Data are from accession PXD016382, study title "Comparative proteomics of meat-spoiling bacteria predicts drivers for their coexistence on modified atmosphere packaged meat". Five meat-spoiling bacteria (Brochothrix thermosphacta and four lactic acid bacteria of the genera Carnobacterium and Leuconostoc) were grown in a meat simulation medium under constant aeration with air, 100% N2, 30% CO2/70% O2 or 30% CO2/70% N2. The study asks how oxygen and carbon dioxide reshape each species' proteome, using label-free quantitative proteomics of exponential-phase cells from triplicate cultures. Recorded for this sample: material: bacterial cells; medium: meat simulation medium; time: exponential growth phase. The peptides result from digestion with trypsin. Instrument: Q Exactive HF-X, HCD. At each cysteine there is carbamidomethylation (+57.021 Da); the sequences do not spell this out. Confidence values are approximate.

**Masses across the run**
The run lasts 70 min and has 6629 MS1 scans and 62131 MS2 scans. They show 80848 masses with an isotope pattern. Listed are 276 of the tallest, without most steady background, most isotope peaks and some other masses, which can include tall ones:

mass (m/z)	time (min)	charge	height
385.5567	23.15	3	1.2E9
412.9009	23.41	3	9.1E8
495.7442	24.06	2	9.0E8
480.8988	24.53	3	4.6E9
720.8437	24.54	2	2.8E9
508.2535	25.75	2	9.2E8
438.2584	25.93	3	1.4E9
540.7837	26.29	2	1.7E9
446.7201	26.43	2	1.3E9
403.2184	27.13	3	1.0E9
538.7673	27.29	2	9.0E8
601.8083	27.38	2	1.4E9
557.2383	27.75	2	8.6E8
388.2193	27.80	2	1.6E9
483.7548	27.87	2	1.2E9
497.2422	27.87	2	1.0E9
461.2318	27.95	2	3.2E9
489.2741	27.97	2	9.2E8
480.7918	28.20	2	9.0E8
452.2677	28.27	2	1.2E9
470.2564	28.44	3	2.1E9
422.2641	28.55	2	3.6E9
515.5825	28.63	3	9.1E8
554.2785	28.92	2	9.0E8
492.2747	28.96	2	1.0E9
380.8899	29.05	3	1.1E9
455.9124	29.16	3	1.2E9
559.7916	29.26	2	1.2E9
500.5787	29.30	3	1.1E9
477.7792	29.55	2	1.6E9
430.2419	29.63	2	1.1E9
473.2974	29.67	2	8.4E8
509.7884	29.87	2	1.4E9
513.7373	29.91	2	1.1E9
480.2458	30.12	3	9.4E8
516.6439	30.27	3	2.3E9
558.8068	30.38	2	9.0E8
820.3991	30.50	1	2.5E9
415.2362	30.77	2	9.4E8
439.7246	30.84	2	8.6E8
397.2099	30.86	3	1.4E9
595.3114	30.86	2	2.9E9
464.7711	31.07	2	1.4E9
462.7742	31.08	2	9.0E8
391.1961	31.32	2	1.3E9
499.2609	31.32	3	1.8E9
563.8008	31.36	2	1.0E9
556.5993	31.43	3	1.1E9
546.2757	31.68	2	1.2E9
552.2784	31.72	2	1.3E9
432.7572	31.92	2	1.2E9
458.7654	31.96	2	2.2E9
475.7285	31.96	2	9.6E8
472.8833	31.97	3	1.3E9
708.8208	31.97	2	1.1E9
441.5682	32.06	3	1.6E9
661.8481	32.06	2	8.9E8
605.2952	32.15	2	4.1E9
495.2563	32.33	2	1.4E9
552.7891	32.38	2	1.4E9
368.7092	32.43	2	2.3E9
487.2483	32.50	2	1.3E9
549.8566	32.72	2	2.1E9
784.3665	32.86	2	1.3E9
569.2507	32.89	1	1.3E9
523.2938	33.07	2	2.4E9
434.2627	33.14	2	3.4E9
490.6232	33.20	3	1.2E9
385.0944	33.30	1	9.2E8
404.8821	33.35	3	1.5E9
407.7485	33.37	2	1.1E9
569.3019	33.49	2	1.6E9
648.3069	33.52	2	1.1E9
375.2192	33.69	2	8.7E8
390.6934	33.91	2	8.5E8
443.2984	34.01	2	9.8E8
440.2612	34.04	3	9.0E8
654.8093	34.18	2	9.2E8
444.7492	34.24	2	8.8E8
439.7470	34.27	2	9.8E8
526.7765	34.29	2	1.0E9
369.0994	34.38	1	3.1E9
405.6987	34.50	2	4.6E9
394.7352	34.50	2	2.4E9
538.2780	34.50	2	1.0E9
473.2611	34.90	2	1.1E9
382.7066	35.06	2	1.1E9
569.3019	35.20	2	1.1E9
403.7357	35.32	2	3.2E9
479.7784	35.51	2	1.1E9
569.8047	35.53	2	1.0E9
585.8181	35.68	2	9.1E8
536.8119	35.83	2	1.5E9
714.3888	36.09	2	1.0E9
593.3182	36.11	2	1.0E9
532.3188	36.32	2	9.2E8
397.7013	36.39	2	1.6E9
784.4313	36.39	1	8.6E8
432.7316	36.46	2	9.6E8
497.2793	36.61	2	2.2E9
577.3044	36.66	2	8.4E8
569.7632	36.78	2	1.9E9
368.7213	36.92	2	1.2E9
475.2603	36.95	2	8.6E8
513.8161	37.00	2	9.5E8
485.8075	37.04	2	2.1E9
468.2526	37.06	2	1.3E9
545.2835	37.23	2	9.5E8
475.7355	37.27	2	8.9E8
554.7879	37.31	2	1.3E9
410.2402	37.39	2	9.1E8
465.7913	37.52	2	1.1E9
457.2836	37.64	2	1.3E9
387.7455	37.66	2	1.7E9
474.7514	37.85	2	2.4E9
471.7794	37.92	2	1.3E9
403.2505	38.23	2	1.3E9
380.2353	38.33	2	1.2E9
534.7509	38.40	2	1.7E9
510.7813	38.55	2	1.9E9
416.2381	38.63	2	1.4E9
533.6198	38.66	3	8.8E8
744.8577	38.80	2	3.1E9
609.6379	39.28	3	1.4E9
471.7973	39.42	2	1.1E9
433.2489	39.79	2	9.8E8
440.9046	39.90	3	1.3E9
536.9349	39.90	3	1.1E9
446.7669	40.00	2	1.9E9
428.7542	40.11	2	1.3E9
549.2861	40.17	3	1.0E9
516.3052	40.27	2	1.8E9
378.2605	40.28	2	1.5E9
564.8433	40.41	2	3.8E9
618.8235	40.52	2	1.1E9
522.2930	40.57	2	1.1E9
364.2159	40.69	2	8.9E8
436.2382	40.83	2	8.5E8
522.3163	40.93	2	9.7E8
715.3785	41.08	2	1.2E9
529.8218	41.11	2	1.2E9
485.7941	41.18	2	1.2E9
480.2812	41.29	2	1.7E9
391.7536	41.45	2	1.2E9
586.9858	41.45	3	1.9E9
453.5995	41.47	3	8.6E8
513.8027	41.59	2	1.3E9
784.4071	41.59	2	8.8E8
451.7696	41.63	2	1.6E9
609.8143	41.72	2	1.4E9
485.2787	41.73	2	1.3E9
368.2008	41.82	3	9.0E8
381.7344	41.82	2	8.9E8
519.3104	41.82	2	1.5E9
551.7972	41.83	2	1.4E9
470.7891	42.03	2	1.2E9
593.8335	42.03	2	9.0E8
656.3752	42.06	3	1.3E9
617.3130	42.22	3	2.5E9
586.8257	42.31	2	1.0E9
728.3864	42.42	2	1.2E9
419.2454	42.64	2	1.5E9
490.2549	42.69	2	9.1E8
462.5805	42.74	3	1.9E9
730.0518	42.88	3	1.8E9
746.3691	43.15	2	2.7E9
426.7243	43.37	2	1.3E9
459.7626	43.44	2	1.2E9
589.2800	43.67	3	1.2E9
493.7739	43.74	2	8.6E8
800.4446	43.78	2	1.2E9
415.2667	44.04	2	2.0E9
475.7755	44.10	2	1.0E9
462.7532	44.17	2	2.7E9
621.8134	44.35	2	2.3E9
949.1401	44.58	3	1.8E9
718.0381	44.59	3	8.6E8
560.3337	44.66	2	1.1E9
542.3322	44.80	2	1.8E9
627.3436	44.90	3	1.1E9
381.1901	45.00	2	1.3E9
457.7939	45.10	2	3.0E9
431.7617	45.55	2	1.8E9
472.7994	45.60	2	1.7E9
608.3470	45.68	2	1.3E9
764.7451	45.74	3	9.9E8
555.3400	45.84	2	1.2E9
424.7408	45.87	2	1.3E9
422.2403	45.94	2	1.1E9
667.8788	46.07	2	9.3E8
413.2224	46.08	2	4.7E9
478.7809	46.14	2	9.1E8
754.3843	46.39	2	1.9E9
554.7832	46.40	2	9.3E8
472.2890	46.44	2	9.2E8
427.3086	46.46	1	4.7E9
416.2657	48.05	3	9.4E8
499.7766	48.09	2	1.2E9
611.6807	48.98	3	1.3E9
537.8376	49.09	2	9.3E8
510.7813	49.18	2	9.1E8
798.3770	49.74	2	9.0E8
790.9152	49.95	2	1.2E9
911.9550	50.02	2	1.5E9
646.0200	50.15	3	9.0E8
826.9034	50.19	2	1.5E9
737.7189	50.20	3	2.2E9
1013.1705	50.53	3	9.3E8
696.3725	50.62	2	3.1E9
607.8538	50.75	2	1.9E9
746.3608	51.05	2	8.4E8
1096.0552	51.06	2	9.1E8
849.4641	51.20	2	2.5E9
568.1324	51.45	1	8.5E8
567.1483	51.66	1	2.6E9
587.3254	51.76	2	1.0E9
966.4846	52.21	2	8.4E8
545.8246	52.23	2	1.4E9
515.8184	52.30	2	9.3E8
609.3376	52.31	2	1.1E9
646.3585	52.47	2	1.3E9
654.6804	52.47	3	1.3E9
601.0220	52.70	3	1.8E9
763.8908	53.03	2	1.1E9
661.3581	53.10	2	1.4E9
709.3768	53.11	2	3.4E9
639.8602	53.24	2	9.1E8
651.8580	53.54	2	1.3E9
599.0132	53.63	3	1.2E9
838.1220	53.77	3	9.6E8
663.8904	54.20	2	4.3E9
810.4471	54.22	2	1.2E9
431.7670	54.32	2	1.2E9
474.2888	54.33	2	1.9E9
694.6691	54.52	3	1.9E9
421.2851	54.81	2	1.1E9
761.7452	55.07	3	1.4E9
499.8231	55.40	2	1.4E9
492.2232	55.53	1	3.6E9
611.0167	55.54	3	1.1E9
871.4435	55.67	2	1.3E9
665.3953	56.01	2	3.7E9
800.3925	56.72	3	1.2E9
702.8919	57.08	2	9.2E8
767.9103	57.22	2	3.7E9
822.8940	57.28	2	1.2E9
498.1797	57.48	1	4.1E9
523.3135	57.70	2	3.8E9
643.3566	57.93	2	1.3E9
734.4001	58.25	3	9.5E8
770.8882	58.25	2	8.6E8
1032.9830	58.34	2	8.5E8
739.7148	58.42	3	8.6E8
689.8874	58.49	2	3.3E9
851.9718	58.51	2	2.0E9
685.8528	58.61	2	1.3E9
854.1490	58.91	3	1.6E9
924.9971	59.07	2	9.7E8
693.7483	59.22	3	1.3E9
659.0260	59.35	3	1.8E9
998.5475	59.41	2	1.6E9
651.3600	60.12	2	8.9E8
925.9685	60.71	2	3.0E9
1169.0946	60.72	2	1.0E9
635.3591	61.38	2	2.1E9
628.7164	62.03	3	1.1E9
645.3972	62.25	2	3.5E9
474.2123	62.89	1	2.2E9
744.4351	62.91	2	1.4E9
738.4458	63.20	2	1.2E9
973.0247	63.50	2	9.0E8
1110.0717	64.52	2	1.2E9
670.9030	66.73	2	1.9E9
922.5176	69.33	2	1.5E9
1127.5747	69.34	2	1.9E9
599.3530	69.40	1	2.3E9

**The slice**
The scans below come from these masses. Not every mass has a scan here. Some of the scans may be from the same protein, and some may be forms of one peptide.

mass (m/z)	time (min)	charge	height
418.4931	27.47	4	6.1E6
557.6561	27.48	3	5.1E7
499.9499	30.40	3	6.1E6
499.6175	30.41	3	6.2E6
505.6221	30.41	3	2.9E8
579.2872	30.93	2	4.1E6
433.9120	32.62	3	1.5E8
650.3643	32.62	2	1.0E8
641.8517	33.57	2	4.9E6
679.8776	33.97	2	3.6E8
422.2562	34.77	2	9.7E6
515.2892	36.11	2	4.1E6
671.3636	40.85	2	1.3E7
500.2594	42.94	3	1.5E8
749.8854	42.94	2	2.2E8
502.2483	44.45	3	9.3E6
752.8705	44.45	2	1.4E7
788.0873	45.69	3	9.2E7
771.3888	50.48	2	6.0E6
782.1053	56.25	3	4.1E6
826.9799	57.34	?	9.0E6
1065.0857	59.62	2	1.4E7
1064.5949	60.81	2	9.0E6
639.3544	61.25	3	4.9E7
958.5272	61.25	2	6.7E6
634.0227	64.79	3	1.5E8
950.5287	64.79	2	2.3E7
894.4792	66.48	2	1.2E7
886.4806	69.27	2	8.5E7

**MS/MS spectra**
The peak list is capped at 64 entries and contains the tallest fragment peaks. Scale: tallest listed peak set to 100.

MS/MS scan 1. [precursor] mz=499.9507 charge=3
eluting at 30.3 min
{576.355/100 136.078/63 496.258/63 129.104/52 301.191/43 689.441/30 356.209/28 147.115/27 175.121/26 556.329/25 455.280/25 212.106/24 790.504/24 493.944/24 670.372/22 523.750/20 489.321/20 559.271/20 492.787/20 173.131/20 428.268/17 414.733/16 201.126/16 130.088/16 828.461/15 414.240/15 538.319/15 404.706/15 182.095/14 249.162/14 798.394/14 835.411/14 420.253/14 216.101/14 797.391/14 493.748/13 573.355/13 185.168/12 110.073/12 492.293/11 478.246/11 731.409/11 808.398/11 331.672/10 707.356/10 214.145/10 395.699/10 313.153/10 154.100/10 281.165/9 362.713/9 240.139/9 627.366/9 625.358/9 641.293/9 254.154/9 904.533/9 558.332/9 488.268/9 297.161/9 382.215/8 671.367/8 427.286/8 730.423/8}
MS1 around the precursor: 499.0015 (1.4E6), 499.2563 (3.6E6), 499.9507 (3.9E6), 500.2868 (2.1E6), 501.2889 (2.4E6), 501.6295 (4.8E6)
Top hit: (-17.03)-QAVTNPNTISSVKR
Posterior probability: 0.90
Protein: Chaperone protein DnaK (dnaK, A0AAW9JWT8)
Fragment annotation:
m/z 175.121: y1
m/z 254.154: a3
m/z 313.153: TNP internal
m/z 489.321: y4
m/z 492.293: y9-H2O²⁺
m/z 492.787: y9-NH3²⁺
m/z 493.944: precursor-H2O³⁺
m/z 576.355: y5
m/z 689.441: y6
m/z 904.533: y8

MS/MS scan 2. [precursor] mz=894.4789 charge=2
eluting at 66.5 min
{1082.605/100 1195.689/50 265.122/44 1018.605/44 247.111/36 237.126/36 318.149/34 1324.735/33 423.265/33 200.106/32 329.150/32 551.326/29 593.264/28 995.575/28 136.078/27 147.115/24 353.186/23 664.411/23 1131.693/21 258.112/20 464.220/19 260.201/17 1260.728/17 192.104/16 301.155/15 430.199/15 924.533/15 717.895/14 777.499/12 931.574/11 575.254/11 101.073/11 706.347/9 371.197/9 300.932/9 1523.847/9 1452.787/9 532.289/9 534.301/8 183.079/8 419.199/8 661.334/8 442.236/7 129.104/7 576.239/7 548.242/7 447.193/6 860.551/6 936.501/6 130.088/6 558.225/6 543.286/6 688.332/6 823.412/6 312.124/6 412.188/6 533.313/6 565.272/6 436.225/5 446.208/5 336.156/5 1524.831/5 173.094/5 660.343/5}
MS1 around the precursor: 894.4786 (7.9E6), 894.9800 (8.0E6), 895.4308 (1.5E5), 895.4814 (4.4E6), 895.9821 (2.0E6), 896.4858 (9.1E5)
Top hit: YTAQEISAM(+15.99)ILQYLK
Posterior probability: 0.99
Protein: Chaperone protein DnaK (dnaK, A0AAW9JWT8)
Fragment annotation:
m/z 101.073: imm(Q)
m/z 129.104: y1-H2O
m/z 130.088: y1-NH3
m/z 136.078: imm(Y)
m/z 147.115: y1
m/z 173.094: TA internal
m/z 200.106: AQ internal
m/z 237.126: a2
m/z 247.111: b2-H2O
m/z 258.112: QE internal
m/z 260.201: y2
m/z 265.122: b2
m/z 301.155: TAQ internal
m/z 318.149: b3-H2O
m/z 329.150: AQE internal
m/z 336.156: b3
m/z 353.186: QEI-H2O internal
m/z 371.197: QEI internal
m/z 419.199: ISAM(+15.99) internal
m/z 423.265: y3
m/z 430.199: TAQE internal
m/z 436.225: a4
m/z 442.236: AQEI internal
m/z 446.208: b4-H2O
m/z 447.193: b4-NH3
m/z 464.220: b4
m/z 533.313: y4-H2O
m/z 534.301: y4-NH3
m/z 551.326: y4
m/z 565.272: a5
m/z 575.254: b5-H2O
m/z 576.239: b5-NH3
m/z 593.264: b5
m/z 664.411: y5
m/z 688.332: b6-H2O
m/z 706.347: b6
m/z 717.895: y12-H2O²⁺
m/z 777.499: y6
m/z 924.533: y7
m/z 931.574: y8-CH4SO
m/z 995.575: y8
m/z 1018.605: y9-CH4SO
m/z 1082.605: y9
m/z 1131.693: y10-CH4SO
m/z 1195.689: y10
m/z 1260.728: y11-CH4SO
m/z 1324.735: y11
m/z 1452.787: y12

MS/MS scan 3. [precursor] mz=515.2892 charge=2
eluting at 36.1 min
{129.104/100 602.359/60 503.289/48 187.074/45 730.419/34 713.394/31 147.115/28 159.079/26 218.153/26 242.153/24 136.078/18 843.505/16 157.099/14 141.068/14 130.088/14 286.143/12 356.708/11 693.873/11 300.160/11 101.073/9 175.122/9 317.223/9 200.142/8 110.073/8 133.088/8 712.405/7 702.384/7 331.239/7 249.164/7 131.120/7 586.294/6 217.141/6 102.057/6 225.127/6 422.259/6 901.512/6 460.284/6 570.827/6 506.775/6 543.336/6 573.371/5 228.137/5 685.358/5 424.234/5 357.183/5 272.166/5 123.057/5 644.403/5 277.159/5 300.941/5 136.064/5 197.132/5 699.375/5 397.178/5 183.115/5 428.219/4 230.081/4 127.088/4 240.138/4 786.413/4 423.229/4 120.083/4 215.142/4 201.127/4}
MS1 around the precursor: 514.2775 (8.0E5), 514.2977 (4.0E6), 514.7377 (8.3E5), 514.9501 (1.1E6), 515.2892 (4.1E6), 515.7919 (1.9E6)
Top hit: GEIQVGEVAK
Posterior probability: 0.99
Protein: Chaperone protein DnaK (dnaK, A0AAW9JWT8)
Fragment annotation:
m/z 101.073: imm(Q)
m/z 102.057: imm(E)
m/z 129.104: y1-H2O
m/z 130.088: y1-NH3
m/z 147.115: y1
m/z 157.099: VG internal
m/z 159.079: a2
m/z 187.074: b2
m/z 200.142: y2-H2O
m/z 201.127: y2-NH3
m/z 218.153: y2
m/z 228.137: QV internal
m/z 242.153: IQ internal
m/z 272.166: a3
m/z 286.143: VGE internal
m/z 300.160: b3
m/z 317.223: y3
m/z 356.708: y7-H2O²⁺
m/z 357.183: GEVA internal
m/z 422.259: y8²⁺
m/z 428.219: b4
m/z 503.289: y5
m/z 506.775: precursor-NH3²⁺
m/z 602.359: y6
m/z 712.405: y7-H2O
m/z 713.394: y7-NH3
m/z 730.419: y7
m/z 843.505: y8

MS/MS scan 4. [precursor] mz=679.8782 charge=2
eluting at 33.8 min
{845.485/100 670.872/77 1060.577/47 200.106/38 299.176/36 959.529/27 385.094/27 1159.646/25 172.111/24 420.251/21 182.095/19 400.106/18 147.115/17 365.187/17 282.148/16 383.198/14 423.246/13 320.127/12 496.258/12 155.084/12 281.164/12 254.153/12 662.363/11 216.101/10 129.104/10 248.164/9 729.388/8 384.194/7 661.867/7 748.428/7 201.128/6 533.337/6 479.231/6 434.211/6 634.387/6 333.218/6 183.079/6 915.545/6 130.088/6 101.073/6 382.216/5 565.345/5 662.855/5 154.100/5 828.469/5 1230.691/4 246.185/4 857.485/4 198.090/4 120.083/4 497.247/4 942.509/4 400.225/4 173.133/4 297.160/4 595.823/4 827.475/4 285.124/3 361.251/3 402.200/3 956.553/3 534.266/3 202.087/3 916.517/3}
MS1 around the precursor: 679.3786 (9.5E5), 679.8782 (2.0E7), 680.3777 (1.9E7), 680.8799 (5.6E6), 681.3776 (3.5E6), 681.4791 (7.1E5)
Top hit: QAVTNPNTISSVK
Posterior probability: 0.99
Protein: Chaperone protein DnaK (dnaK, A0AAW9JWT8)
Fragment annotation:
m/z 101.073: a1
m/z 129.104: y1-H2O
m/z 130.088: y1-NH3
m/z 147.115: y1
m/z 172.111: a2
m/z 173.133: VT-CO internal
m/z 182.095: b2-H2O
m/z 183.079: b2-NH3
m/z 198.090: TN-H2O internal
m/z 200.106: b2
m/z 201.128: VT internal
m/z 216.101: TN internal
m/z 246.185: y2
m/z 281.164: b3-H2O
m/z 282.148: b3-NH3
m/z 299.176: b3
m/z 333.218: y3
m/z 382.216: b4-H2O
m/z 383.198: b4-NH3
m/z 400.225: b4
m/z 420.251: y4
m/z 423.246: y8²⁺
m/z 496.258: b5-H2O
m/z 497.247: b5-NH3
m/z 533.337: y5
m/z 634.387: y6
m/z 670.872: precursor-H2O²⁺
m/z 748.428: y7
m/z 827.475: y8-H2O
m/z 845.485: y8
m/z 942.509: y9-NH3
m/z 959.529: y9
m/z 1060.577: y10
m/z 1159.646: y11
m/z 1230.691: y12

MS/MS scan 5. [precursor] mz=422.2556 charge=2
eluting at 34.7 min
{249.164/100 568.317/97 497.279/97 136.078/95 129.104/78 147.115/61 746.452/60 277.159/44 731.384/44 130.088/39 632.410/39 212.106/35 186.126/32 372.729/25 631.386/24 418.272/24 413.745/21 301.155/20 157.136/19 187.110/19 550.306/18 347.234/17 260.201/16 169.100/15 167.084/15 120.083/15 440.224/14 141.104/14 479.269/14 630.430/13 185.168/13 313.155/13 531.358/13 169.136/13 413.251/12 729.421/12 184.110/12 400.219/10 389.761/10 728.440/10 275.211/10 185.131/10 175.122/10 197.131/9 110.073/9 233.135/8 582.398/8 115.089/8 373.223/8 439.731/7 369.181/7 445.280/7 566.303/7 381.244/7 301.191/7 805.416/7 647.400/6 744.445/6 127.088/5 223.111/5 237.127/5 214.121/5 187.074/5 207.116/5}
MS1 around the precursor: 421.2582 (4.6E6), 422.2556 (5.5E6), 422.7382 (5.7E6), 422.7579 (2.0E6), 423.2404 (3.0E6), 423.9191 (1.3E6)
Top hit: PNTIASIK
Posterior probability: 0.70
Close rivals: PNTLASIK (0.30)
Protein: a variant or close relative of Chaperone protein DnaK (dnaK, A0AAW9JWT8)
Fragment annotation (first sequence):
m/z 129.104: y1-H2O
m/z 130.088: y1-NH3
m/z 147.115: y1
m/z 184.110: a2
m/z 212.106: b2
m/z 260.201: y2
m/z 313.155: b3
m/z 347.234: y3
m/z 413.251: precursor-H2O²⁺
m/z 413.745: precursor-NH3²⁺
m/z 418.272: y4
m/z 479.269: b5-H2O
m/z 497.279: b5
m/z 531.358: y5
m/z 566.303: b6-H2O
m/z 632.410: y6
m/z 728.440: y7-H2O
m/z 729.421: y7-NH3
m/z 746.452: y7

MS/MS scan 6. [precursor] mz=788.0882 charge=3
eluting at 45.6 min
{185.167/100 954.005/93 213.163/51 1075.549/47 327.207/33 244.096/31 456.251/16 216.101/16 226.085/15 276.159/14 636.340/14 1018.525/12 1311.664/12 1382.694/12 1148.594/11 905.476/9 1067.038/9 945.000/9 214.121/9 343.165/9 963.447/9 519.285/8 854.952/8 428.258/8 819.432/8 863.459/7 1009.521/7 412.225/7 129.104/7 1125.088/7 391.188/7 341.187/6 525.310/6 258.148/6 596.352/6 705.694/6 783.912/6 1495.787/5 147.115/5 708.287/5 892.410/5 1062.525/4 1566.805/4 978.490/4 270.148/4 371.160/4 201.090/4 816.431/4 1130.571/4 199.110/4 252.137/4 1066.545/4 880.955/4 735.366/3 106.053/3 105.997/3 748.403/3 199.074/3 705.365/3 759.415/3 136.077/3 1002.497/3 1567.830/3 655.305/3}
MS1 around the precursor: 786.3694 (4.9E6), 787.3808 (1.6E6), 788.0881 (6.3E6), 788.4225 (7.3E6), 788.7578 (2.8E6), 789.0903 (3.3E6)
Top hit: IVNEPTAAALAYGLDKTDKDEK
Posterior probability: 0.99
Protein: Chaperone protein DnaK (dnaK, A0AAW9JWT8)
Fragment annotation:
m/z 129.104: y1-H2O
m/z 136.077: imm(Y)
m/z 147.115: y1
m/z 185.167: a2
m/z 199.110: PT internal
m/z 213.163: b2
m/z 214.121: VN internal
m/z 216.101: NE-CO internal
m/z 226.085: NE-H2O internal
m/z 244.096: NE internal
m/z 252.137: PTA-H2O internal
m/z 258.148: y2-H2O
m/z 270.148: PTA internal
m/z 276.159: y2
m/z 327.207: b3
m/z 341.187: PTAA internal
m/z 343.165: VNE internal
m/z 391.188: y3
m/z 412.225: PTAAA internal
m/z 428.258: a4
m/z 456.251: b4
m/z 519.285: y4
m/z 525.310: PTAAAL internal
m/z 636.340: b6-H2O
m/z 735.366: y6
m/z 748.403: y13²⁺
m/z 783.912: y14²⁺
m/z 819.432: y15²⁺
m/z 854.952: y16²⁺
m/z 863.459: y7
m/z 905.476: y17²⁺
m/z 945.000: y18-H2O²⁺
m/z 954.005: y18²⁺
m/z 978.490: y8
m/z 1009.521: y19-H2O²⁺
m/z 1018.525: y19²⁺
m/z 1066.545: y20-H2O²⁺
m/z 1067.038: y20-NH3²⁺
m/z 1075.549: y20²⁺
m/z 1125.088: y21²⁺
m/z 1148.594: y10
m/z 1311.664: y11
m/z 1382.694: y12
m/z 1495.787: y13

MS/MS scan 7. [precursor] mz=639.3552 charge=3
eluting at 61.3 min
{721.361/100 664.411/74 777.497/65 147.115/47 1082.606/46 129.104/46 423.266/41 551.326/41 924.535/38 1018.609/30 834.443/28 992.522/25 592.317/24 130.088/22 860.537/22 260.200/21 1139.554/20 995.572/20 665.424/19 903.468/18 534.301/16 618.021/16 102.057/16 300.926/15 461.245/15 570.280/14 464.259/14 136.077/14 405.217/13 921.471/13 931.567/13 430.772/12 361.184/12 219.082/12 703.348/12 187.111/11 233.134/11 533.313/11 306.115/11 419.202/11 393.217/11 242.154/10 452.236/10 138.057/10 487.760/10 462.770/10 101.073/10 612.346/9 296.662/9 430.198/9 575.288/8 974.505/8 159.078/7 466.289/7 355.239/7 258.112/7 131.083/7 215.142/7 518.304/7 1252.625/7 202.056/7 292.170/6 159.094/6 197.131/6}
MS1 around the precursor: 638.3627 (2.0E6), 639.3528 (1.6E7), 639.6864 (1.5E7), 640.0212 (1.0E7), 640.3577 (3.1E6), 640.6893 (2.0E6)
Compared with scan 2, the neutral mass is about 128.10 Da heavier. The peaks in common include that scan's y2, y3, y4, y5, y6, y7, y8 and y9. Moved by the same mass: scan 2's b2 to 393.217 (b3 here), b3 to 464.259 (b4 here), b4 to 592.317 (b5 here), b5 to 721.361 (b6 here), b6 to 834.443 (b7 here).
Top hit: KYTAQEISAM(+15.99)ILQYLK
Posterior probability: 0.99
Protein: Chaperone protein DnaK (dnaK, A0AAW9JWT8)
Fragment annotation:
m/z 101.073: imm(Q)
m/z 102.057: imm(E)
m/z 129.104: y1-H2O
m/z 130.088: y1-NH3
m/z 131.083: SA-CO internal
m/z 136.077: imm(Y)
m/z 147.115: y1
m/z 159.078: SA internal
m/z 219.082: AM(+15.99) internal
m/z 242.154: LQ internal
m/z 258.112: QE internal
m/z 260.200: y2
m/z 292.170: b2
m/z 296.662: b5²⁺
m/z 306.115: SAM(+15.99) internal
m/z 355.239: ILQ internal
m/z 361.184: b6²⁺
m/z 393.217: b3
m/z 405.217: LQY internal
m/z 419.202: ISAM(+15.99) internal
m/z 423.266: y3
m/z 430.198: TAQE internal
m/z 430.772: y7-CH4SO²⁺
m/z 452.236: b8-H2O²⁺
m/z 461.245: b8²⁺
m/z 462.770: y7²⁺
m/z 464.259: b4
m/z 487.760: b9-H2O²⁺
m/z 518.304: ILQY internal
m/z 533.313: y4-H2O
m/z 534.301: y4-NH3
m/z 551.326: y4
m/z 570.280: b10²⁺
m/z 575.288: b5-NH3
m/z 592.317: b5
m/z 618.021: precursor-CH4SO³⁺
m/z 664.411: y5
m/z 703.348: b6-H2O
m/z 721.361: b6
m/z 777.497: y6
m/z 834.443: b7
m/z 860.537: y7-CH4SO
m/z 903.468: b8-H2O
m/z 924.535: y7
m/z 931.567: y8-CH4SO
m/z 974.505: b9-H2O
m/z 992.522: b9
m/z 995.572: y8
m/z 1018.609: y9-CH4SO
m/z 1082.606: y9
m/z 1139.554: b10

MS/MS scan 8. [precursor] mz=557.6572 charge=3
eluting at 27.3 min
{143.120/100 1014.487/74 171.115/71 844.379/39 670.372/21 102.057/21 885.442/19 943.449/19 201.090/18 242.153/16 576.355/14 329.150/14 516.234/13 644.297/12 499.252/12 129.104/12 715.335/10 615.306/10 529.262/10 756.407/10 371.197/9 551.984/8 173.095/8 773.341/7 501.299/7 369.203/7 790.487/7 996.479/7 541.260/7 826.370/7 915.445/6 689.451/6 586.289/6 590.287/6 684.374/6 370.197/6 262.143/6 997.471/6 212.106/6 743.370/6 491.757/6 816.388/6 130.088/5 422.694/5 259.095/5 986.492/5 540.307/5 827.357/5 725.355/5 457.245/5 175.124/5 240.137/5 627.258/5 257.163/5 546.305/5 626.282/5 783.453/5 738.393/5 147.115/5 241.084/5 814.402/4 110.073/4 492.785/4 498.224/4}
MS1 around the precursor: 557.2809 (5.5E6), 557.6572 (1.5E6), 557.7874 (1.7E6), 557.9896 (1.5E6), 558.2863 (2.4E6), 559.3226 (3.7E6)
Top hit: RQAVTNPNTISSVKR
Posterior probability: 0.90
Protein: Chaperone protein DnaK (dnaK, A0AAW9JWT8)
Fragment annotation:
m/z 175.124: y1
m/z 492.785: y9-NH3²⁺
m/z 501.299: y9²⁺
m/z 551.984: precursor-NH3³⁺
m/z 576.355: y5
m/z 670.372: b6
m/z 790.487: y7

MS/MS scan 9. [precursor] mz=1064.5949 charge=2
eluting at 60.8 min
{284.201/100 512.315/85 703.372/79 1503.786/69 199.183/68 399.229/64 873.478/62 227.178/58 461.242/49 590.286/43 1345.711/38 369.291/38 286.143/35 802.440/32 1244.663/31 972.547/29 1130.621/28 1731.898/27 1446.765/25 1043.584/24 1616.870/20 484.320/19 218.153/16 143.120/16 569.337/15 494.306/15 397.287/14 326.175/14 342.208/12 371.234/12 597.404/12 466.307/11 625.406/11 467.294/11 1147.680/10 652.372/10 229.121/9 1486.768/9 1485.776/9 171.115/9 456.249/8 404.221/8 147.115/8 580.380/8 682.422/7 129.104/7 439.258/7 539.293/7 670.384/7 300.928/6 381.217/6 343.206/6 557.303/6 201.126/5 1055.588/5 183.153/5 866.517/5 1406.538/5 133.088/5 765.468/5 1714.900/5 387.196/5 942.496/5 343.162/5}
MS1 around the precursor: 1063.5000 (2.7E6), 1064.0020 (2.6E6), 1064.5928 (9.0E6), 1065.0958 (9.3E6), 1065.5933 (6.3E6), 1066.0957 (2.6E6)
Top hit: IIGIDLGTTNSAVAVLEGGEAK
Posterior probability: 0.99
Protein: Chaperone protein DnaK (dnaK, A0AAW9JWT8)
Fragment annotation:
m/z 129.104: y1-H2O
m/z 143.120: IG-CO internal
m/z 147.115: y1
m/z 171.115: IG internal
m/z 199.183: a2
m/z 201.126: y2-NH3
m/z 218.153: y2
m/z 227.178: b2
m/z 229.121: ID internal
m/z 284.201: b3
m/z 286.143: GID internal
m/z 342.208: IDL internal
m/z 369.291: a4
m/z 387.196: y4-NH3
m/z 397.287: b4
m/z 399.229: IGID internal
m/z 404.221: y4
m/z 461.242: y5
m/z 484.320: a5
m/z 494.306: b5-H2O
m/z 512.315: b5
m/z 557.303: y12-NH3²⁺
m/z 590.286: y6
m/z 597.404: a6
m/z 625.406: b6
m/z 682.422: b7
m/z 703.372: y7
m/z 802.440: y8
m/z 866.517: b9-H2O
m/z 873.478: y9
m/z 942.496: y20-H2O²⁺
m/z 972.547: y10
m/z 1043.584: y11
m/z 1055.588: precursor-H2O²⁺
m/z 1130.621: y12
m/z 1244.663: y13
m/z 1345.711: y14
m/z 1446.765: y15
m/z 1485.776: y16-H2O
m/z 1486.768: y16-NH3
m/z 1503.786: y16
m/z 1616.870: y17
m/z 1731.898: y18

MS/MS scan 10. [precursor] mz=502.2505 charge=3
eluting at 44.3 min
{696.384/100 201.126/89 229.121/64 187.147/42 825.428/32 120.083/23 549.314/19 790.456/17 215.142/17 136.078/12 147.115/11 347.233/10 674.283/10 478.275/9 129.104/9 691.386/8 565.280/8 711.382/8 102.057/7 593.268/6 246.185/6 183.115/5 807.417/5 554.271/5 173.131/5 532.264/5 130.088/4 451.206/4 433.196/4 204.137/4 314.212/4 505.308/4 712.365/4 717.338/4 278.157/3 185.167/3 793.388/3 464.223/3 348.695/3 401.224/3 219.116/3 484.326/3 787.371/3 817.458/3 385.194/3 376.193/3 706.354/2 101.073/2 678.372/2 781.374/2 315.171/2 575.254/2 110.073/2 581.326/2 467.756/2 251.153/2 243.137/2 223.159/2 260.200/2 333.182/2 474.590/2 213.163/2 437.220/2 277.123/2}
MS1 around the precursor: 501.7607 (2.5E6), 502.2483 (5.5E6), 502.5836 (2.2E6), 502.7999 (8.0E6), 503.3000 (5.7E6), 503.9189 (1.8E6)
Top hit: HIGEAGFSIEMEGK
Posterior probability: 0.90
Protein: Chaperone protein DnaK (dnaK, A0AAW9JWT8)
Fragment annotation:
m/z 102.057: imm(E)
m/z 110.073: imm(H)
m/z 120.083: imm(F)
m/z 129.104: y1-H2O
m/z 130.088: y1-NH3
m/z 147.115: y1
m/z 204.137: y2
m/z 219.116: b4²⁺
m/z 223.159: a2
m/z 251.153: b2
m/z 315.171: y3-H2O
m/z 333.182: y3
m/z 437.220: b4
m/z 464.223: y4
m/z 565.280: b6
m/z 575.254: y5-H2O
m/z 593.268: y5
m/z 706.354: y6
m/z 781.374: b8-H2O
m/z 793.388: y7
Further peaks fit a co-eluting peptide: TIVWTTGVK [z=2] - b2 215.142, y2 246.185, b3 314.212, y5 505.308, y6 691.386, y7 790.456

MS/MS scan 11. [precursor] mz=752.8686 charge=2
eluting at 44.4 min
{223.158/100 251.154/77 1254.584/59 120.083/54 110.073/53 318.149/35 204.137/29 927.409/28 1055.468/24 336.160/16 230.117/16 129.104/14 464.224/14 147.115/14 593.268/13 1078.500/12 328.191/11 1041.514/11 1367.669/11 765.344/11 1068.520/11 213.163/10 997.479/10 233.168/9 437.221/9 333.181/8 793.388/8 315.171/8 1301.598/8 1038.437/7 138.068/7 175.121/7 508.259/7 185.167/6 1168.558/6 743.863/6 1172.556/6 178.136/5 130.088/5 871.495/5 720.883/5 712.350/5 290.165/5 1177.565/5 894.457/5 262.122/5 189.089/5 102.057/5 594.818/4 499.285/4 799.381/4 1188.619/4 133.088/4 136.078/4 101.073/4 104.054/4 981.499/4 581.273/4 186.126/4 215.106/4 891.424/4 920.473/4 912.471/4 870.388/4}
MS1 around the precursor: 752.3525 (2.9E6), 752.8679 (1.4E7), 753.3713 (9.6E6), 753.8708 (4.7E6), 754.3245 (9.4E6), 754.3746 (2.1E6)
Same neutral mass as scan 10, in a different charge state and at about the same time. Shared peaks include that scan's b2, b4, y1, y2, y3, y4, y5 and y7.
Top hit: HIGEAGFSIEMEGK
Posterior probability: 0.99
Protein: Chaperone protein DnaK (dnaK, A0AAW9JWT8)
Fragment annotation:
m/z 102.057: imm(E)
m/z 104.054: imm(M)
m/z 110.073: imm(H)
m/z 120.083: imm(F)
m/z 129.104: y1-H2O
m/z 130.088: y1-NH3
m/z 147.115: y1
m/z 186.126: y2-H2O
m/z 204.137: y2
m/z 223.158: a2
m/z 251.154: b2
m/z 290.165: b3-H2O
m/z 315.171: y3-H2O
m/z 333.181: y3
m/z 437.221: b4
m/z 464.224: y4
m/z 508.259: b5
m/z 593.268: y5
m/z 712.350: b7
m/z 743.863: precursor-H2O²⁺
m/z 793.388: y7
m/z 799.381: b8
m/z 894.457: b9-H2O
m/z 912.471: b9
m/z 997.479: y9
m/z 1041.514: b10
m/z 1068.520: y10
m/z 1172.556: b11
m/z 1254.584: y12
m/z 1301.598: b12
m/z 1367.669: y13

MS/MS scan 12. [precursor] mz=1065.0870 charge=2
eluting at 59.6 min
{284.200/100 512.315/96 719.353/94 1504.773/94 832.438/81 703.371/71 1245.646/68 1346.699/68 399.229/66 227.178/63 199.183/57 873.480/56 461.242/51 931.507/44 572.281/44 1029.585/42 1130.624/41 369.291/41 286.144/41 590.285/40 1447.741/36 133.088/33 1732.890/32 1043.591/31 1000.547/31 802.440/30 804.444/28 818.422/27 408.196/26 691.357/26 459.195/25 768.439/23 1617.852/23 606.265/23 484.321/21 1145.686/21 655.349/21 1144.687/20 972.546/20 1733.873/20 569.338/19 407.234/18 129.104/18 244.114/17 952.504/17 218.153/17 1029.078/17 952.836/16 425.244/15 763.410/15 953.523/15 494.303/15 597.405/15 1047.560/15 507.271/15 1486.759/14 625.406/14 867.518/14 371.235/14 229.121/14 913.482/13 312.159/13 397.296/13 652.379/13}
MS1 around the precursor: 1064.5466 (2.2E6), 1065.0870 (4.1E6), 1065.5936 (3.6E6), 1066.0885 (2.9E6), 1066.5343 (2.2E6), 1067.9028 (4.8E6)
Compared with scan 9, this peptide measures about 0.98 Da heavier. The peaks in common include that scan's y5, y6, y7, y8, y9, y10, y11 and y12. Shifted by that mass: that scan's y13 to 1245.646, y14 to 1346.699, y15 to 1447.741, y16 to 1504.773, y17 to 1617.852.
Top hit: IIGIDLGTTN(+0.98)SAVAVLEGGEAK
Posterior probability: 0.99
Protein: Chaperone protein DnaK (dnaK, A0AAW9JWT8)
Fragment annotation:
m/z 129.104: y1-H2O
m/z 199.183: a2
m/z 218.153: y2
m/z 227.178: b2
m/z 229.121: ID internal
m/z 284.200: b3
m/z 286.144: GID internal
m/z 399.229: IGID internal
m/z 461.242: y5
m/z 484.321: a5
m/z 494.303: b5-H2O
m/z 512.315: b5
m/z 572.281: y6-H2O
m/z 590.285: y6
m/z 597.405: a6
m/z 625.406: b6
m/z 703.371: y7
m/z 802.440: y8
m/z 873.480: y9
m/z 972.546: y10
m/z 1043.591: y11
m/z 1130.624: y12
m/z 1245.646: y13
m/z 1346.699: y14
m/z 1447.741: y15
m/z 1486.759: y16-H2O
m/z 1504.773: y16
m/z 1617.852: y17
m/z 1732.890: y18

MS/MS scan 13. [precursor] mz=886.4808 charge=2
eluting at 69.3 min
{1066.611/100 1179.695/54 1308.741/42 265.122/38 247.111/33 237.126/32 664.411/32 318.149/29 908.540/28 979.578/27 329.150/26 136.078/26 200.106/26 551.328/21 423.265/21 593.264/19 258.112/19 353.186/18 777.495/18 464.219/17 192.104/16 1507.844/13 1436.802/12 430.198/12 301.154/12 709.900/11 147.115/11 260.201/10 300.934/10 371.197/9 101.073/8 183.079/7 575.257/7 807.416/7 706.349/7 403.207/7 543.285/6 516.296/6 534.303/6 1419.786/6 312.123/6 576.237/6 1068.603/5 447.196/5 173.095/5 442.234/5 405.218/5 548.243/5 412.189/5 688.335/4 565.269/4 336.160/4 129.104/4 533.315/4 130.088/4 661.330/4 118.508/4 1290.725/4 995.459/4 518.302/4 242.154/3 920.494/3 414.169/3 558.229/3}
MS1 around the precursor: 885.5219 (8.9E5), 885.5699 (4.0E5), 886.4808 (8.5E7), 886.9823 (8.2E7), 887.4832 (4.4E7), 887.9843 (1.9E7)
Compared with scan 2, the neutral mass is about 16.00 Da lighter. Shared peaks include scan 2's b5, b6, y1, y2, y3, y4, y5 and y6. Moved by the same mass: that scan's y7 to 908.540, y8 to 979.578, y9 to 1066.611, y10 to 1179.695, y11 to 1308.741.
Top hit: YTAQEISAMILQYLK
Posterior probability: 0.99
Protein: Chaperone protein DnaK (dnaK, A0AAW9JWT8)
Fragment annotation:
m/z 101.073: imm(Q)
m/z 129.104: y1-H2O
m/z 130.088: y1-NH3
m/z 136.078: imm(Y)
m/z 147.115: y1
m/z 173.095: TA internal
m/z 200.106: AQ internal
m/z 237.126: a2
m/z 242.154: LQ internal
m/z 247.111: b2-H2O
m/z 258.112: QE internal
m/z 260.201: y2
m/z 265.122: b2
m/z 301.154: TAQ internal
m/z 318.149: b3-H2O
m/z 329.150: AQE internal
m/z 336.160: b3
m/z 353.186: QEI-H2O internal
m/z 371.197: QEI internal
m/z 403.207: ISAM internal
m/z 405.218: LQY internal
m/z 423.265: y3
m/z 430.198: TAQE internal
m/z 442.234: AQEI internal
m/z 447.196: b4-NH3
m/z 464.219: b4
m/z 518.302: ILQY internal
m/z 533.315: y4-H2O
m/z 534.303: y4-NH3
m/z 551.328: y4
m/z 565.269: a5
m/z 575.257: b5-H2O
m/z 576.237: b5-NH3
m/z 593.264: b5
m/z 664.411: y5
m/z 688.335: b6-H2O
m/z 706.349: b6
m/z 709.900: y12-H2O²⁺
m/z 777.495: y6
m/z 908.540: y7
m/z 979.578: y8
m/z 995.459: b9
m/z 1066.611: y9
m/z 1179.695: y10
m/z 1290.725: y11-H2O
m/z 1308.741: y11
m/z 1419.786: y12-NH3
m/z 1436.802: y12
m/z 1507.844: y13

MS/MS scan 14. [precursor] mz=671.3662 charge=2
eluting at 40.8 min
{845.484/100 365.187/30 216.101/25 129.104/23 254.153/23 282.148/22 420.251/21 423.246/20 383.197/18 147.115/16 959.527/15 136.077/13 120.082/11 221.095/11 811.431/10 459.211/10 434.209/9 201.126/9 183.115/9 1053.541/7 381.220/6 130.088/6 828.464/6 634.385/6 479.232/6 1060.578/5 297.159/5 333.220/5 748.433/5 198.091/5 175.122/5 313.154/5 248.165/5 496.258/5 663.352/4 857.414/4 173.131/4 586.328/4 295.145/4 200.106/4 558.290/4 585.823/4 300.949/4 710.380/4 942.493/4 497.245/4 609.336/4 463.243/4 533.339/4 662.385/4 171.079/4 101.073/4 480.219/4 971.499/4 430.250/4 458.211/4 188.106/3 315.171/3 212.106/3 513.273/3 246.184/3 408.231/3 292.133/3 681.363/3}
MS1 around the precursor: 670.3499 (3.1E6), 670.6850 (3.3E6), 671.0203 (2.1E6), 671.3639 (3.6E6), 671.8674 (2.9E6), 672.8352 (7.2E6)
Relative to scan 4, this peptide measures about 17.02 Da lighter. The peaks in common include that scan's y4, y5, y6, y7, y8, y8²⁺, y9 and y10. Moved by the same mass: that scan's b3 to 282.148, b4 to 383.197.
Top hit: (-17.03)-QAVTNPNTISSVK
Posterior probability: 0.99
Protein: Chaperone protein DnaK (dnaK, A0AAW9JWT8)
Fragment annotation:
m/z 101.073: imm(Q)
m/z 129.104: y1-H2O
m/z 130.088: y1-NH3
m/z 147.115: y1
m/z 173.131: VT-CO internal
m/z 183.115: VT-H2O internal
m/z 188.106: TN-CO internal
m/z 198.091: TN-H2O internal
m/z 201.126: VT internal
m/z 212.106: NP internal
m/z 216.101: TN internal
m/z 246.184: y2
m/z 254.153: a3
m/z 282.148: b3
m/z 295.145: TNP-H2O internal
m/z 297.159: VTN-H2O internal
m/z 313.154: TNP internal
m/z 315.171: VTN internal
m/z 333.220: y3
m/z 365.187: b4-H2O
m/z 383.197: b4
m/z 420.251: y4
m/z 423.246: y8²⁺
m/z 479.232: b5-H2O
m/z 480.219: b5-NH3
m/z 497.245: b5
m/z 513.273: PNTIS internal
m/z 533.339: y5
m/z 634.385: y6
m/z 748.433: y7
m/z 828.464: y8-NH3
m/z 845.484: y8
m/z 942.493: y9-NH3
m/z 959.527: y9
m/z 1060.578: y10

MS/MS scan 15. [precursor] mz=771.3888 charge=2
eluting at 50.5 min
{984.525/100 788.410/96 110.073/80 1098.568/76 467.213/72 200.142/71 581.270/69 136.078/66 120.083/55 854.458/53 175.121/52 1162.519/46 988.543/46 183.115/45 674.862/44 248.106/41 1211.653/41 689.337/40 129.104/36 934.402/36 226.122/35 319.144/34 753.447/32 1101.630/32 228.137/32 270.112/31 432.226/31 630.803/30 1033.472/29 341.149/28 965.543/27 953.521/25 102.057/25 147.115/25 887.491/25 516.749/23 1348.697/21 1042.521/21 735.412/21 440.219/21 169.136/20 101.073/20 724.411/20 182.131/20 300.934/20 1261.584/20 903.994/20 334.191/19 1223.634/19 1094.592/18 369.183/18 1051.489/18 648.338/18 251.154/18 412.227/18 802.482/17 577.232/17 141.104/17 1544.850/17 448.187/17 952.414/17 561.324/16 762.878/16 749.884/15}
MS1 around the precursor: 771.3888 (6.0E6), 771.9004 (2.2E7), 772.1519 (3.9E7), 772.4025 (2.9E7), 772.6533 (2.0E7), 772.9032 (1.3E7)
Top hit: (+43.01)-GFAEEYLGEKVEK
Posterior probability: 0.45
Protein: Chaperone protein DnaK (dnaK, A0AAW9JWT8), if the peptide is right
Fragment annotation:
m/z 102.057: imm(E)
m/z 120.083: imm(F)
m/z 129.104: y1-H2O
m/z 136.078: imm(Y)
m/z 147.115: y1
m/z 248.106: b2
m/z 319.144: b3
m/z 448.187: b4
m/z 577.232: b5
m/z 762.878: precursor-NH3²⁺
m/z 802.482: y7
m/z 965.543: y8
m/z 1094.592: y9
m/z 1223.634: y10

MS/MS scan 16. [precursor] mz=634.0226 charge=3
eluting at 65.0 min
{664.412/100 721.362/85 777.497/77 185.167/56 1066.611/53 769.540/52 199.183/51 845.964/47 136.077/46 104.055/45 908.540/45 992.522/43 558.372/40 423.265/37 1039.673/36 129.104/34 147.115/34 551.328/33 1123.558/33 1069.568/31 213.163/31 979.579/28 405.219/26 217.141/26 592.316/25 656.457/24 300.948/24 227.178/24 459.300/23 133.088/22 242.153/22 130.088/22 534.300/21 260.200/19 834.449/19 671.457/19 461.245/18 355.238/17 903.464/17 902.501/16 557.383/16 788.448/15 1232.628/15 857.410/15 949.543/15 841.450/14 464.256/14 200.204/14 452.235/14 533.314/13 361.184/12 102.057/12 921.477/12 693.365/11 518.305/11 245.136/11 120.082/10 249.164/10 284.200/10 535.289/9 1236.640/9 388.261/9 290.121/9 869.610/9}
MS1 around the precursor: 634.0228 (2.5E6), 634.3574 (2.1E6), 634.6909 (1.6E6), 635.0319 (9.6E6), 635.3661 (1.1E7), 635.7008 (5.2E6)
Against scan 7, the neutral mass is about 16.00 Da lighter. Recurring here: that scan's b8²⁺, b9, y1, y2, y3, y4, y5 and y6. Moved by the same mass: that scan's b10 to 1123.558, y7 to 908.540, y8 to 979.579, y9 to 1066.611.
Top hit: KYTAQEISAMILQYLK
Posterior probability: 0.99
Protein: Chaperone protein DnaK (dnaK, A0AAW9JWT8)
Fragment annotation:
m/z 102.057: imm(E)
m/z 104.055: imm(M)
m/z 129.104: y1-H2O
m/z 130.088: y1-NH3
m/z 136.077: imm(Y)
m/z 147.115: y1
m/z 217.141: MI-CO internal
m/z 242.153: LQ internal
m/z 245.136: MI internal
m/z 260.200: y2
m/z 290.121: SAM internal
m/z 355.238: ILQ internal
m/z 361.184: b6²⁺
m/z 405.219: LQY internal
m/z 423.265: y3
m/z 452.235: b8-H2O²⁺
m/z 461.245: b8²⁺
m/z 464.256: b4
m/z 518.305: ILQY internal
m/z 533.314: y4-H2O
m/z 534.300: y4-NH3
m/z 551.328: y4
m/z 592.316: b5
m/z 664.412: y5
m/z 693.365: a6
m/z 721.362: b6
m/z 777.497: y6
m/z 834.449: b7
m/z 903.464: b8-H2O
m/z 908.540: y7
m/z 921.477: b8
m/z 979.579: y8
m/z 992.522: b9
m/z 1066.611: y9
m/z 1123.558: b10
m/z 1236.640: b11
Further peaks fit a co-eluting peptide: LLGNVLVVVLAR [z=2] - b2 227.178, b3 284.200, y5 557.383, y6 656.457, y7 769.540, y10 1039.673

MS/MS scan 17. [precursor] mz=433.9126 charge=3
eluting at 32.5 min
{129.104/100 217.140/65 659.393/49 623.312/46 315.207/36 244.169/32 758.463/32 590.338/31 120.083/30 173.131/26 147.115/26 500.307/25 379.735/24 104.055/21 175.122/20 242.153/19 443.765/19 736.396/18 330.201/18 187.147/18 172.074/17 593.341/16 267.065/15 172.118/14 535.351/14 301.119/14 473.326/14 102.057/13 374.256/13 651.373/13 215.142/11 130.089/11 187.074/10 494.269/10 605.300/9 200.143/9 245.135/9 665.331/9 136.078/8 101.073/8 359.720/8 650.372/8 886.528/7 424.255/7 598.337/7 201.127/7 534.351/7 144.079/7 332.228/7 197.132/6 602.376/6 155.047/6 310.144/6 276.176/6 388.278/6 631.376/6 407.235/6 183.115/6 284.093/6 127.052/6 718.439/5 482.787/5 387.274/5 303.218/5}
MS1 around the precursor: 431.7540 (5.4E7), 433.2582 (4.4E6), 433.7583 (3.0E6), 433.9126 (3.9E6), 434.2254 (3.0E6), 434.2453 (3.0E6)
Top hit: NGEIQVGEVAKR
Posterior probability: 0.99
Protein: Chaperone protein DnaK (dnaK, A0AAW9JWT8)
Fragment annotation:
m/z 101.073: imm(Q)
m/z 102.057: imm(E)
m/z 144.079: a2
m/z 155.047: b2-NH3
m/z 172.074: b2
m/z 175.122: y1
m/z 284.093: b3-NH3
m/z 301.119: b3
m/z 303.218: y2
m/z 330.201: y6²⁺
m/z 374.256: y3
m/z 379.735: y7²⁺
m/z 443.765: y8²⁺
m/z 473.326: y4
m/z 500.307: y9²⁺
m/z 593.341: y11²⁺
m/z 602.376: y5
m/z 659.393: y6
m/z 758.463: y7
m/z 886.528: y8

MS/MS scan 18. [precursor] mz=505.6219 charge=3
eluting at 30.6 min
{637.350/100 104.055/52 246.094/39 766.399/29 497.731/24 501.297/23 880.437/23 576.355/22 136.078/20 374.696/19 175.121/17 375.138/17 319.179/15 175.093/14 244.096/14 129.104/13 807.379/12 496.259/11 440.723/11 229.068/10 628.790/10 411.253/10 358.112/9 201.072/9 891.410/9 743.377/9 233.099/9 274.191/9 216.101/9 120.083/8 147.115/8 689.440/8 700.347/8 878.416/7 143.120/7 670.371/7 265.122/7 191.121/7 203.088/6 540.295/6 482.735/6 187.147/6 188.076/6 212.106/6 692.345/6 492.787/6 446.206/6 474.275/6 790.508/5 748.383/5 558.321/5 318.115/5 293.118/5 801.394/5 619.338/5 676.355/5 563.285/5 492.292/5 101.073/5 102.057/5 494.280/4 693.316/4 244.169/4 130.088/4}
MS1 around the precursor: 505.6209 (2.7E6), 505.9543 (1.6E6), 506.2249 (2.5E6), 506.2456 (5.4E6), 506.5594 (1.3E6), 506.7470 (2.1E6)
Relative to scan 1, this peptide measures about 17.01 Da heavier. Recurring here: scan 1's y1, y5 and y6.
Top hit: QAVTNPNTISSVKR
Posterior probability: 0.90
Protein: Chaperone protein DnaK (dnaK, A0AAW9JWT8)
Fragment annotation:
m/z 101.073: a1
m/z 175.121: y1
m/z 492.292: y9-H2O²⁺
m/z 492.787: y9-NH3²⁺
m/z 496.259: b5-H2O
m/z 501.297: y9²⁺
m/z 558.321: y10²⁺
m/z 576.355: y5
m/z 689.440: y6
Further peaks fit a co-eluting peptide: MADAM(+15.99)IEGR [z=2] - b2 203.088, b3 318.115, y4 474.275, y6 692.345, y7 807.379, y8 878.416

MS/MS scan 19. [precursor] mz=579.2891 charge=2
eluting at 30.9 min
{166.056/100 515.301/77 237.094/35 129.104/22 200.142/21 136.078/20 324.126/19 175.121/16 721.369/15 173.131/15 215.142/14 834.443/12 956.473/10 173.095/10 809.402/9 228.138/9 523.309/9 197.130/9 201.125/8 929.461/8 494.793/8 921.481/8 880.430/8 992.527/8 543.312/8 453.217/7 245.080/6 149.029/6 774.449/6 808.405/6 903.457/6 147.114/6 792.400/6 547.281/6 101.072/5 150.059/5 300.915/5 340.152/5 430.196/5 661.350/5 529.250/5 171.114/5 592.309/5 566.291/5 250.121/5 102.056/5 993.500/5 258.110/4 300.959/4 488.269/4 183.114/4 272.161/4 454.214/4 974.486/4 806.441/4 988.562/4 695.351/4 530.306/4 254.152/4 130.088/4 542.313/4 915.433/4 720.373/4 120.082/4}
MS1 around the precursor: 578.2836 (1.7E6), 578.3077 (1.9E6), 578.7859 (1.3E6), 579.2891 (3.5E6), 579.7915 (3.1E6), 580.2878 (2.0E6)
Against scan 7, this peptide measures about 758.48 Da lighter. Recurring here: scan 7's b5, b6, b7 and b9. Moved by the same mass: that scan's y7 to 166.056 (y1 here), y8 to 237.094 (y2 here), y9 to 324.126 (y3 here).
Top hit: KYTAQEISAM(+15.99)
Posterior probability: 0.65
Protein: Chaperone protein DnaK (dnaK, A0AAW9JWT8), if the peptide is right
Fragment annotation:
m/z 101.072: imm(Q)
m/z 102.056: imm(E)
m/z 136.078: imm(Y)
m/z 166.056: y1
m/z 173.095: y2-CH4SO
m/z 237.094: y2
m/z 324.126: y3
m/z 430.196: TAQE internal
m/z 592.309: b5
m/z 721.369: b6
m/z 834.443: b7
m/z 921.481: b8
m/z 992.527: b9

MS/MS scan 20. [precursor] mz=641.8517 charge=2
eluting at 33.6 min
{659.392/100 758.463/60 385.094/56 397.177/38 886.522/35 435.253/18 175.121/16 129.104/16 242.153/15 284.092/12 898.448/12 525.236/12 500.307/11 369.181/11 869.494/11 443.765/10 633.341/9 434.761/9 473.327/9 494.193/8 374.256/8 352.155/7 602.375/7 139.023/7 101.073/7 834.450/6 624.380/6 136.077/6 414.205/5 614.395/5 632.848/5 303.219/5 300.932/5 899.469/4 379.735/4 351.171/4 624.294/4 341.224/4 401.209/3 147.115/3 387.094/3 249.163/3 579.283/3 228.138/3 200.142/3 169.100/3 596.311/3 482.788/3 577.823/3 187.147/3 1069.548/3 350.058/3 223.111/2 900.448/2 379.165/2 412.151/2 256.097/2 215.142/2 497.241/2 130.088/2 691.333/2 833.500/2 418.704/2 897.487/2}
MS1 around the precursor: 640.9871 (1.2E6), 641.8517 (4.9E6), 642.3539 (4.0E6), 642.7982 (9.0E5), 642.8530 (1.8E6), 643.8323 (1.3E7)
Relative to scan 17, the neutral mass is about 17.03 Da lighter. The peaks in common include that scan's y4, y5, y6, y7, y7²⁺, y8, y8²⁺ and y9²⁺. Moved by the same mass: that scan's b3 to 284.092.
Top hit: N(-17.03)GEIQVGEVAKR
Posterior probability: 0.70
Protein: Chaperone protein DnaK (dnaK, A0AAW9JWT8), if the peptide is right
Fragment annotation:
m/z 101.073: imm(Q)
m/z 175.121: y1
m/z 200.142: AK internal
m/z 228.138: QV internal
m/z 242.153: IQ internal
m/z 256.097: a3
m/z 284.092: b3
m/z 303.219: y2
m/z 341.224: IQV internal
m/z 369.181: a4
m/z 374.256: y3
m/z 379.165: b4-H2O
m/z 379.735: y7²⁺
m/z 397.177: b4
m/z 414.205: QVGE internal
m/z 434.761: y8-H2O²⁺
m/z 435.253: y8-NH3²⁺
m/z 443.765: y8²⁺
m/z 473.327: y4
m/z 497.241: a5
m/z 500.307: y9²⁺
m/z 525.236: b5
m/z 602.375: y5
m/z 632.848: precursor-H2O²⁺
m/z 633.341: precursor-NH3²⁺
m/z 659.392: y6
m/z 758.463: y7
m/z 869.494: y8-NH3
m/z 886.522: y8

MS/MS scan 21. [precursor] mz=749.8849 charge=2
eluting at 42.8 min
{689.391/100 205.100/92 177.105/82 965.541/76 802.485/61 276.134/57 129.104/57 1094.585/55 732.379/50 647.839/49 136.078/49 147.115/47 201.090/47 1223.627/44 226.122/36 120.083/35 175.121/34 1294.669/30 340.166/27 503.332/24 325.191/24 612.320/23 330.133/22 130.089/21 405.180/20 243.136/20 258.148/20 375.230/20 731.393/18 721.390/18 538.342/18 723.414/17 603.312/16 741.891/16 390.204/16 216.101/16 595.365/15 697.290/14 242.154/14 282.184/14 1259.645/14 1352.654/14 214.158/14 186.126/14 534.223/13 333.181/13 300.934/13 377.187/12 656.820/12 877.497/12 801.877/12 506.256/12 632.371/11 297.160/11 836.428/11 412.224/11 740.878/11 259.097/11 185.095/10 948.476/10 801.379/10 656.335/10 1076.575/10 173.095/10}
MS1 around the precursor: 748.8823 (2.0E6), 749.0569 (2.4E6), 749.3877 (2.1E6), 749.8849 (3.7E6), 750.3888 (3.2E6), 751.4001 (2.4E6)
Top hit: GFAEEYLGEKVEK
Posterior probability: 0.99
Protein: Chaperone protein DnaK (dnaK, A0AAW9JWT8)
Fragment annotation:
m/z 120.083: imm(F)
m/z 129.104: y1-H2O
m/z 130.089: y1-NH3
m/z 136.078: imm(Y)
m/z 147.115: y1
m/z 173.095: AE-CO internal
m/z 177.105: a2
m/z 201.090: AE internal
m/z 205.100: b2
m/z 258.148: y2-H2O
m/z 259.097: EE internal
m/z 276.134: b3
m/z 330.133: AEE internal
m/z 375.230: y3
m/z 377.187: a4
m/z 405.180: b4
m/z 534.223: b5
m/z 603.312: y10-H2O²⁺
m/z 612.320: y10²⁺
m/z 632.371: y5
m/z 647.839: y11²⁺
m/z 689.391: y6
m/z 697.290: b6
m/z 740.878: precursor-H2O²⁺
m/z 802.485: y7
m/z 965.541: y8
m/z 1076.575: y9-H2O
m/z 1094.585: y9
m/z 1223.627: y10
m/z 1294.669: y11
m/z 1352.654: b12

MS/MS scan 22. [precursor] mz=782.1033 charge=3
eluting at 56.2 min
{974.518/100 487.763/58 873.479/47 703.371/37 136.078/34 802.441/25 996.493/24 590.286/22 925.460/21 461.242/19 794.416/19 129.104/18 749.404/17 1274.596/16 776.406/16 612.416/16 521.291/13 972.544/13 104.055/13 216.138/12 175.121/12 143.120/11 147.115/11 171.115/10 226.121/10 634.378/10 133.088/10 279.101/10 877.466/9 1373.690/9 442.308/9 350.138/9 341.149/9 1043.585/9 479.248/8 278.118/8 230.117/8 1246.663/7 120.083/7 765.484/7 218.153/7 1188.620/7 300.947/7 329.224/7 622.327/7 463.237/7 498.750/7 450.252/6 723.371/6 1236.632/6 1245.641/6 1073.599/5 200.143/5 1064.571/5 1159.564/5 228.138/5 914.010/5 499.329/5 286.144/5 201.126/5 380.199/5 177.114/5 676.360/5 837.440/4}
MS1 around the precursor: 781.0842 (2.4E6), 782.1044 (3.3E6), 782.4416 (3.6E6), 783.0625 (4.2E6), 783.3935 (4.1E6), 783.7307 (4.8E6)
Compared with scan 12, this peptide measures about 215.13 Da heavier. Recurring here: scan 12's y5, y6, y7, y8, y9, y10, y11 and y13. Moved by the same mass: that scan's b2 to 442.308 (b4 here), b3 to 499.329 (b5 here).
Top hit: SKIIGIDLGTTN(+0.98)SAVAVLEGGEAK
Posterior probability: 0.95
Protein: Chaperone protein DnaK (dnaK, A0AAW9JWT8)
Fragment annotation:
m/z 129.104: y1-H2O
m/z 147.115: y1
m/z 200.143: y2-H2O
m/z 201.126: y2-NH3
m/z 216.138: b2
m/z 218.153: y2
m/z 286.144: GID internal
m/z 329.224: b3
m/z 442.308: b4
m/z 461.242: y5
m/z 499.329: b5
m/z 590.286: y6
m/z 612.416: b6
m/z 703.371: y7
m/z 802.441: y8
m/z 873.479: y9
m/z 972.544: y10
m/z 1043.585: y11
m/z 1245.641: y13

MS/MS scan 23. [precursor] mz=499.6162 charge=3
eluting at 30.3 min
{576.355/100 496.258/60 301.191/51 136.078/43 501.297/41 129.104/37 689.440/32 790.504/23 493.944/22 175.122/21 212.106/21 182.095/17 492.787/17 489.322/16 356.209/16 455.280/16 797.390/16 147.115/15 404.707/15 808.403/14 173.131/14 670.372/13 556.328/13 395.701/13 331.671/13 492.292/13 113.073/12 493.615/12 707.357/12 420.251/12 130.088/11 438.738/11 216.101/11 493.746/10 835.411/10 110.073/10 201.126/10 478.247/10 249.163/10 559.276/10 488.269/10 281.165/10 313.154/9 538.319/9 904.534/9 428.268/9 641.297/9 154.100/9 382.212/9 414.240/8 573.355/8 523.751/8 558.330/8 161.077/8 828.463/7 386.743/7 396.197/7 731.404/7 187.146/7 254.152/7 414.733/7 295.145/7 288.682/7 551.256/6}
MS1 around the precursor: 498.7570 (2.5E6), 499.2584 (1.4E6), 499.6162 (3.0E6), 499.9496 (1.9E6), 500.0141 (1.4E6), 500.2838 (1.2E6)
Relative to scan 18, the neutral mass is about 18.02 Da lighter. Recurring here: that scan's y1, y5, y6 and y9²⁺.
Top hit: QAVT(-18.01)NPNTISSVKR
Posterior probability: 0.80
Protein: Chaperone protein DnaK (dnaK, A0AAW9JWT8), if the peptide is right
Fragment annotation:
m/z 173.131: IS-CO internal
m/z 175.122: y1
m/z 182.095: b2-H2O
m/z 201.126: IS internal
m/z 212.106: NP internal
m/z 216.101: NT internal
m/z 254.152: AVT(-18.01) internal
m/z 281.165: b3-H2O
m/z 288.682: y5²⁺
m/z 295.145: T(-18.01)NP internal
m/z 313.154: PNT internal
m/z 382.212: b4
m/z 386.743: y7-H2O²⁺
m/z 478.247: b5-H2O
m/z 489.322: y4
m/z 492.292: y9-H2O²⁺
m/z 492.787: y9-NH3²⁺
m/z 493.615: precursor-H2O³⁺
m/z 493.944: precursor-NH3³⁺
m/z 496.258: b5
m/z 501.297: y9²⁺
m/z 576.355: y5
m/z 689.440: y6
m/z 707.357: b7
m/z 808.403: b8
m/z 904.534: y8

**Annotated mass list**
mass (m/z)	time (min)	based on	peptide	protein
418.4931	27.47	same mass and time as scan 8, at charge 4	RQAVTNPNTISSVKR	dnaK
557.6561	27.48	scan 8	RQAVTNPNTISSVKR	dnaK
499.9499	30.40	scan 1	(-17.03)-QAVTNPNTISSVKR	dnaK
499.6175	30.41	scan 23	QAVT(-18.01)NPNTISSVKR (uncertain)	dnaK, if the peptide is right
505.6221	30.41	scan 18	QAVTNPNTISSVKR	dnaK
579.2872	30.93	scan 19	KYTAQEISAM(+15.99) (uncertain)	dnaK, if the peptide is right
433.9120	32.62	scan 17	NGEIQVGEVAKR	dnaK
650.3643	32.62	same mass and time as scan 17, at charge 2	NGEIQVGEVAKR	dnaK
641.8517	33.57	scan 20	N(-17.03)GEIQVGEVAKR (uncertain)	dnaK, if the peptide is right
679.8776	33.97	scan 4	QAVTNPNTISSVK	dnaK
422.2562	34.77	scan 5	PNTIASIK (I or L uncertain)	a variant or close relative of dnaK
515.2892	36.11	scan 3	GEIQVGEVAK	dnaK
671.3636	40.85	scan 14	(-17.03)-QAVTNPNTISSVK	dnaK
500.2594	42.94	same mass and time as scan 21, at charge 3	GFAEEYLGEKVEK	dnaK
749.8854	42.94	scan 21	GFAEEYLGEKVEK	dnaK
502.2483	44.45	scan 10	HIGEAGFSIEMEGK	dnaK
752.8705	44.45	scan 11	HIGEAGFSIEMEGK	dnaK
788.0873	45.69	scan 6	IVNEPTAAALAYGLDKTDKDEK	dnaK
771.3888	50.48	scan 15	(+43.01)-GFAEEYLGEKVEK (only a guess)	dnaK, if the peptide is right
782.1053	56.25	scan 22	SKIIGIDLGTTN(+0.98)SAVAVLEGGEAK	dnaK
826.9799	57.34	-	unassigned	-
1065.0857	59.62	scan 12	IIGIDLGTTN(+0.98)SAVAVLEGGEAK	dnaK
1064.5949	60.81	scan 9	IIGIDLGTTNSAVAVLEGGEAK	dnaK
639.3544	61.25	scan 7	KYTAQEISAM(+15.99)ILQYLK	dnaK
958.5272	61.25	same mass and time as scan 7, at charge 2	KYTAQEISAM(+15.99)ILQYLK	dnaK
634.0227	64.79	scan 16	KYTAQEISAMILQYLK	dnaK
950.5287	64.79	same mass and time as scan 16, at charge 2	KYTAQEISAMILQYLK	dnaK
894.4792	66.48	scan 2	YTAQEISAM(+15.99)ILQYLK	dnaK
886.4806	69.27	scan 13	YTAQEISAMILQYLK	dnaK

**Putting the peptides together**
- Scans 1, 2, 3, 4, 5, 6, 7, 8, 9, 10, 11, 12, 13, 14, 16, 17, 18, 21 and 22: 13 peptides of Chaperone protein DnaK (dnaK, A0AAW9JWT8) or of its close relatives. Scans 15, 19, 20 and 23 may belong here too.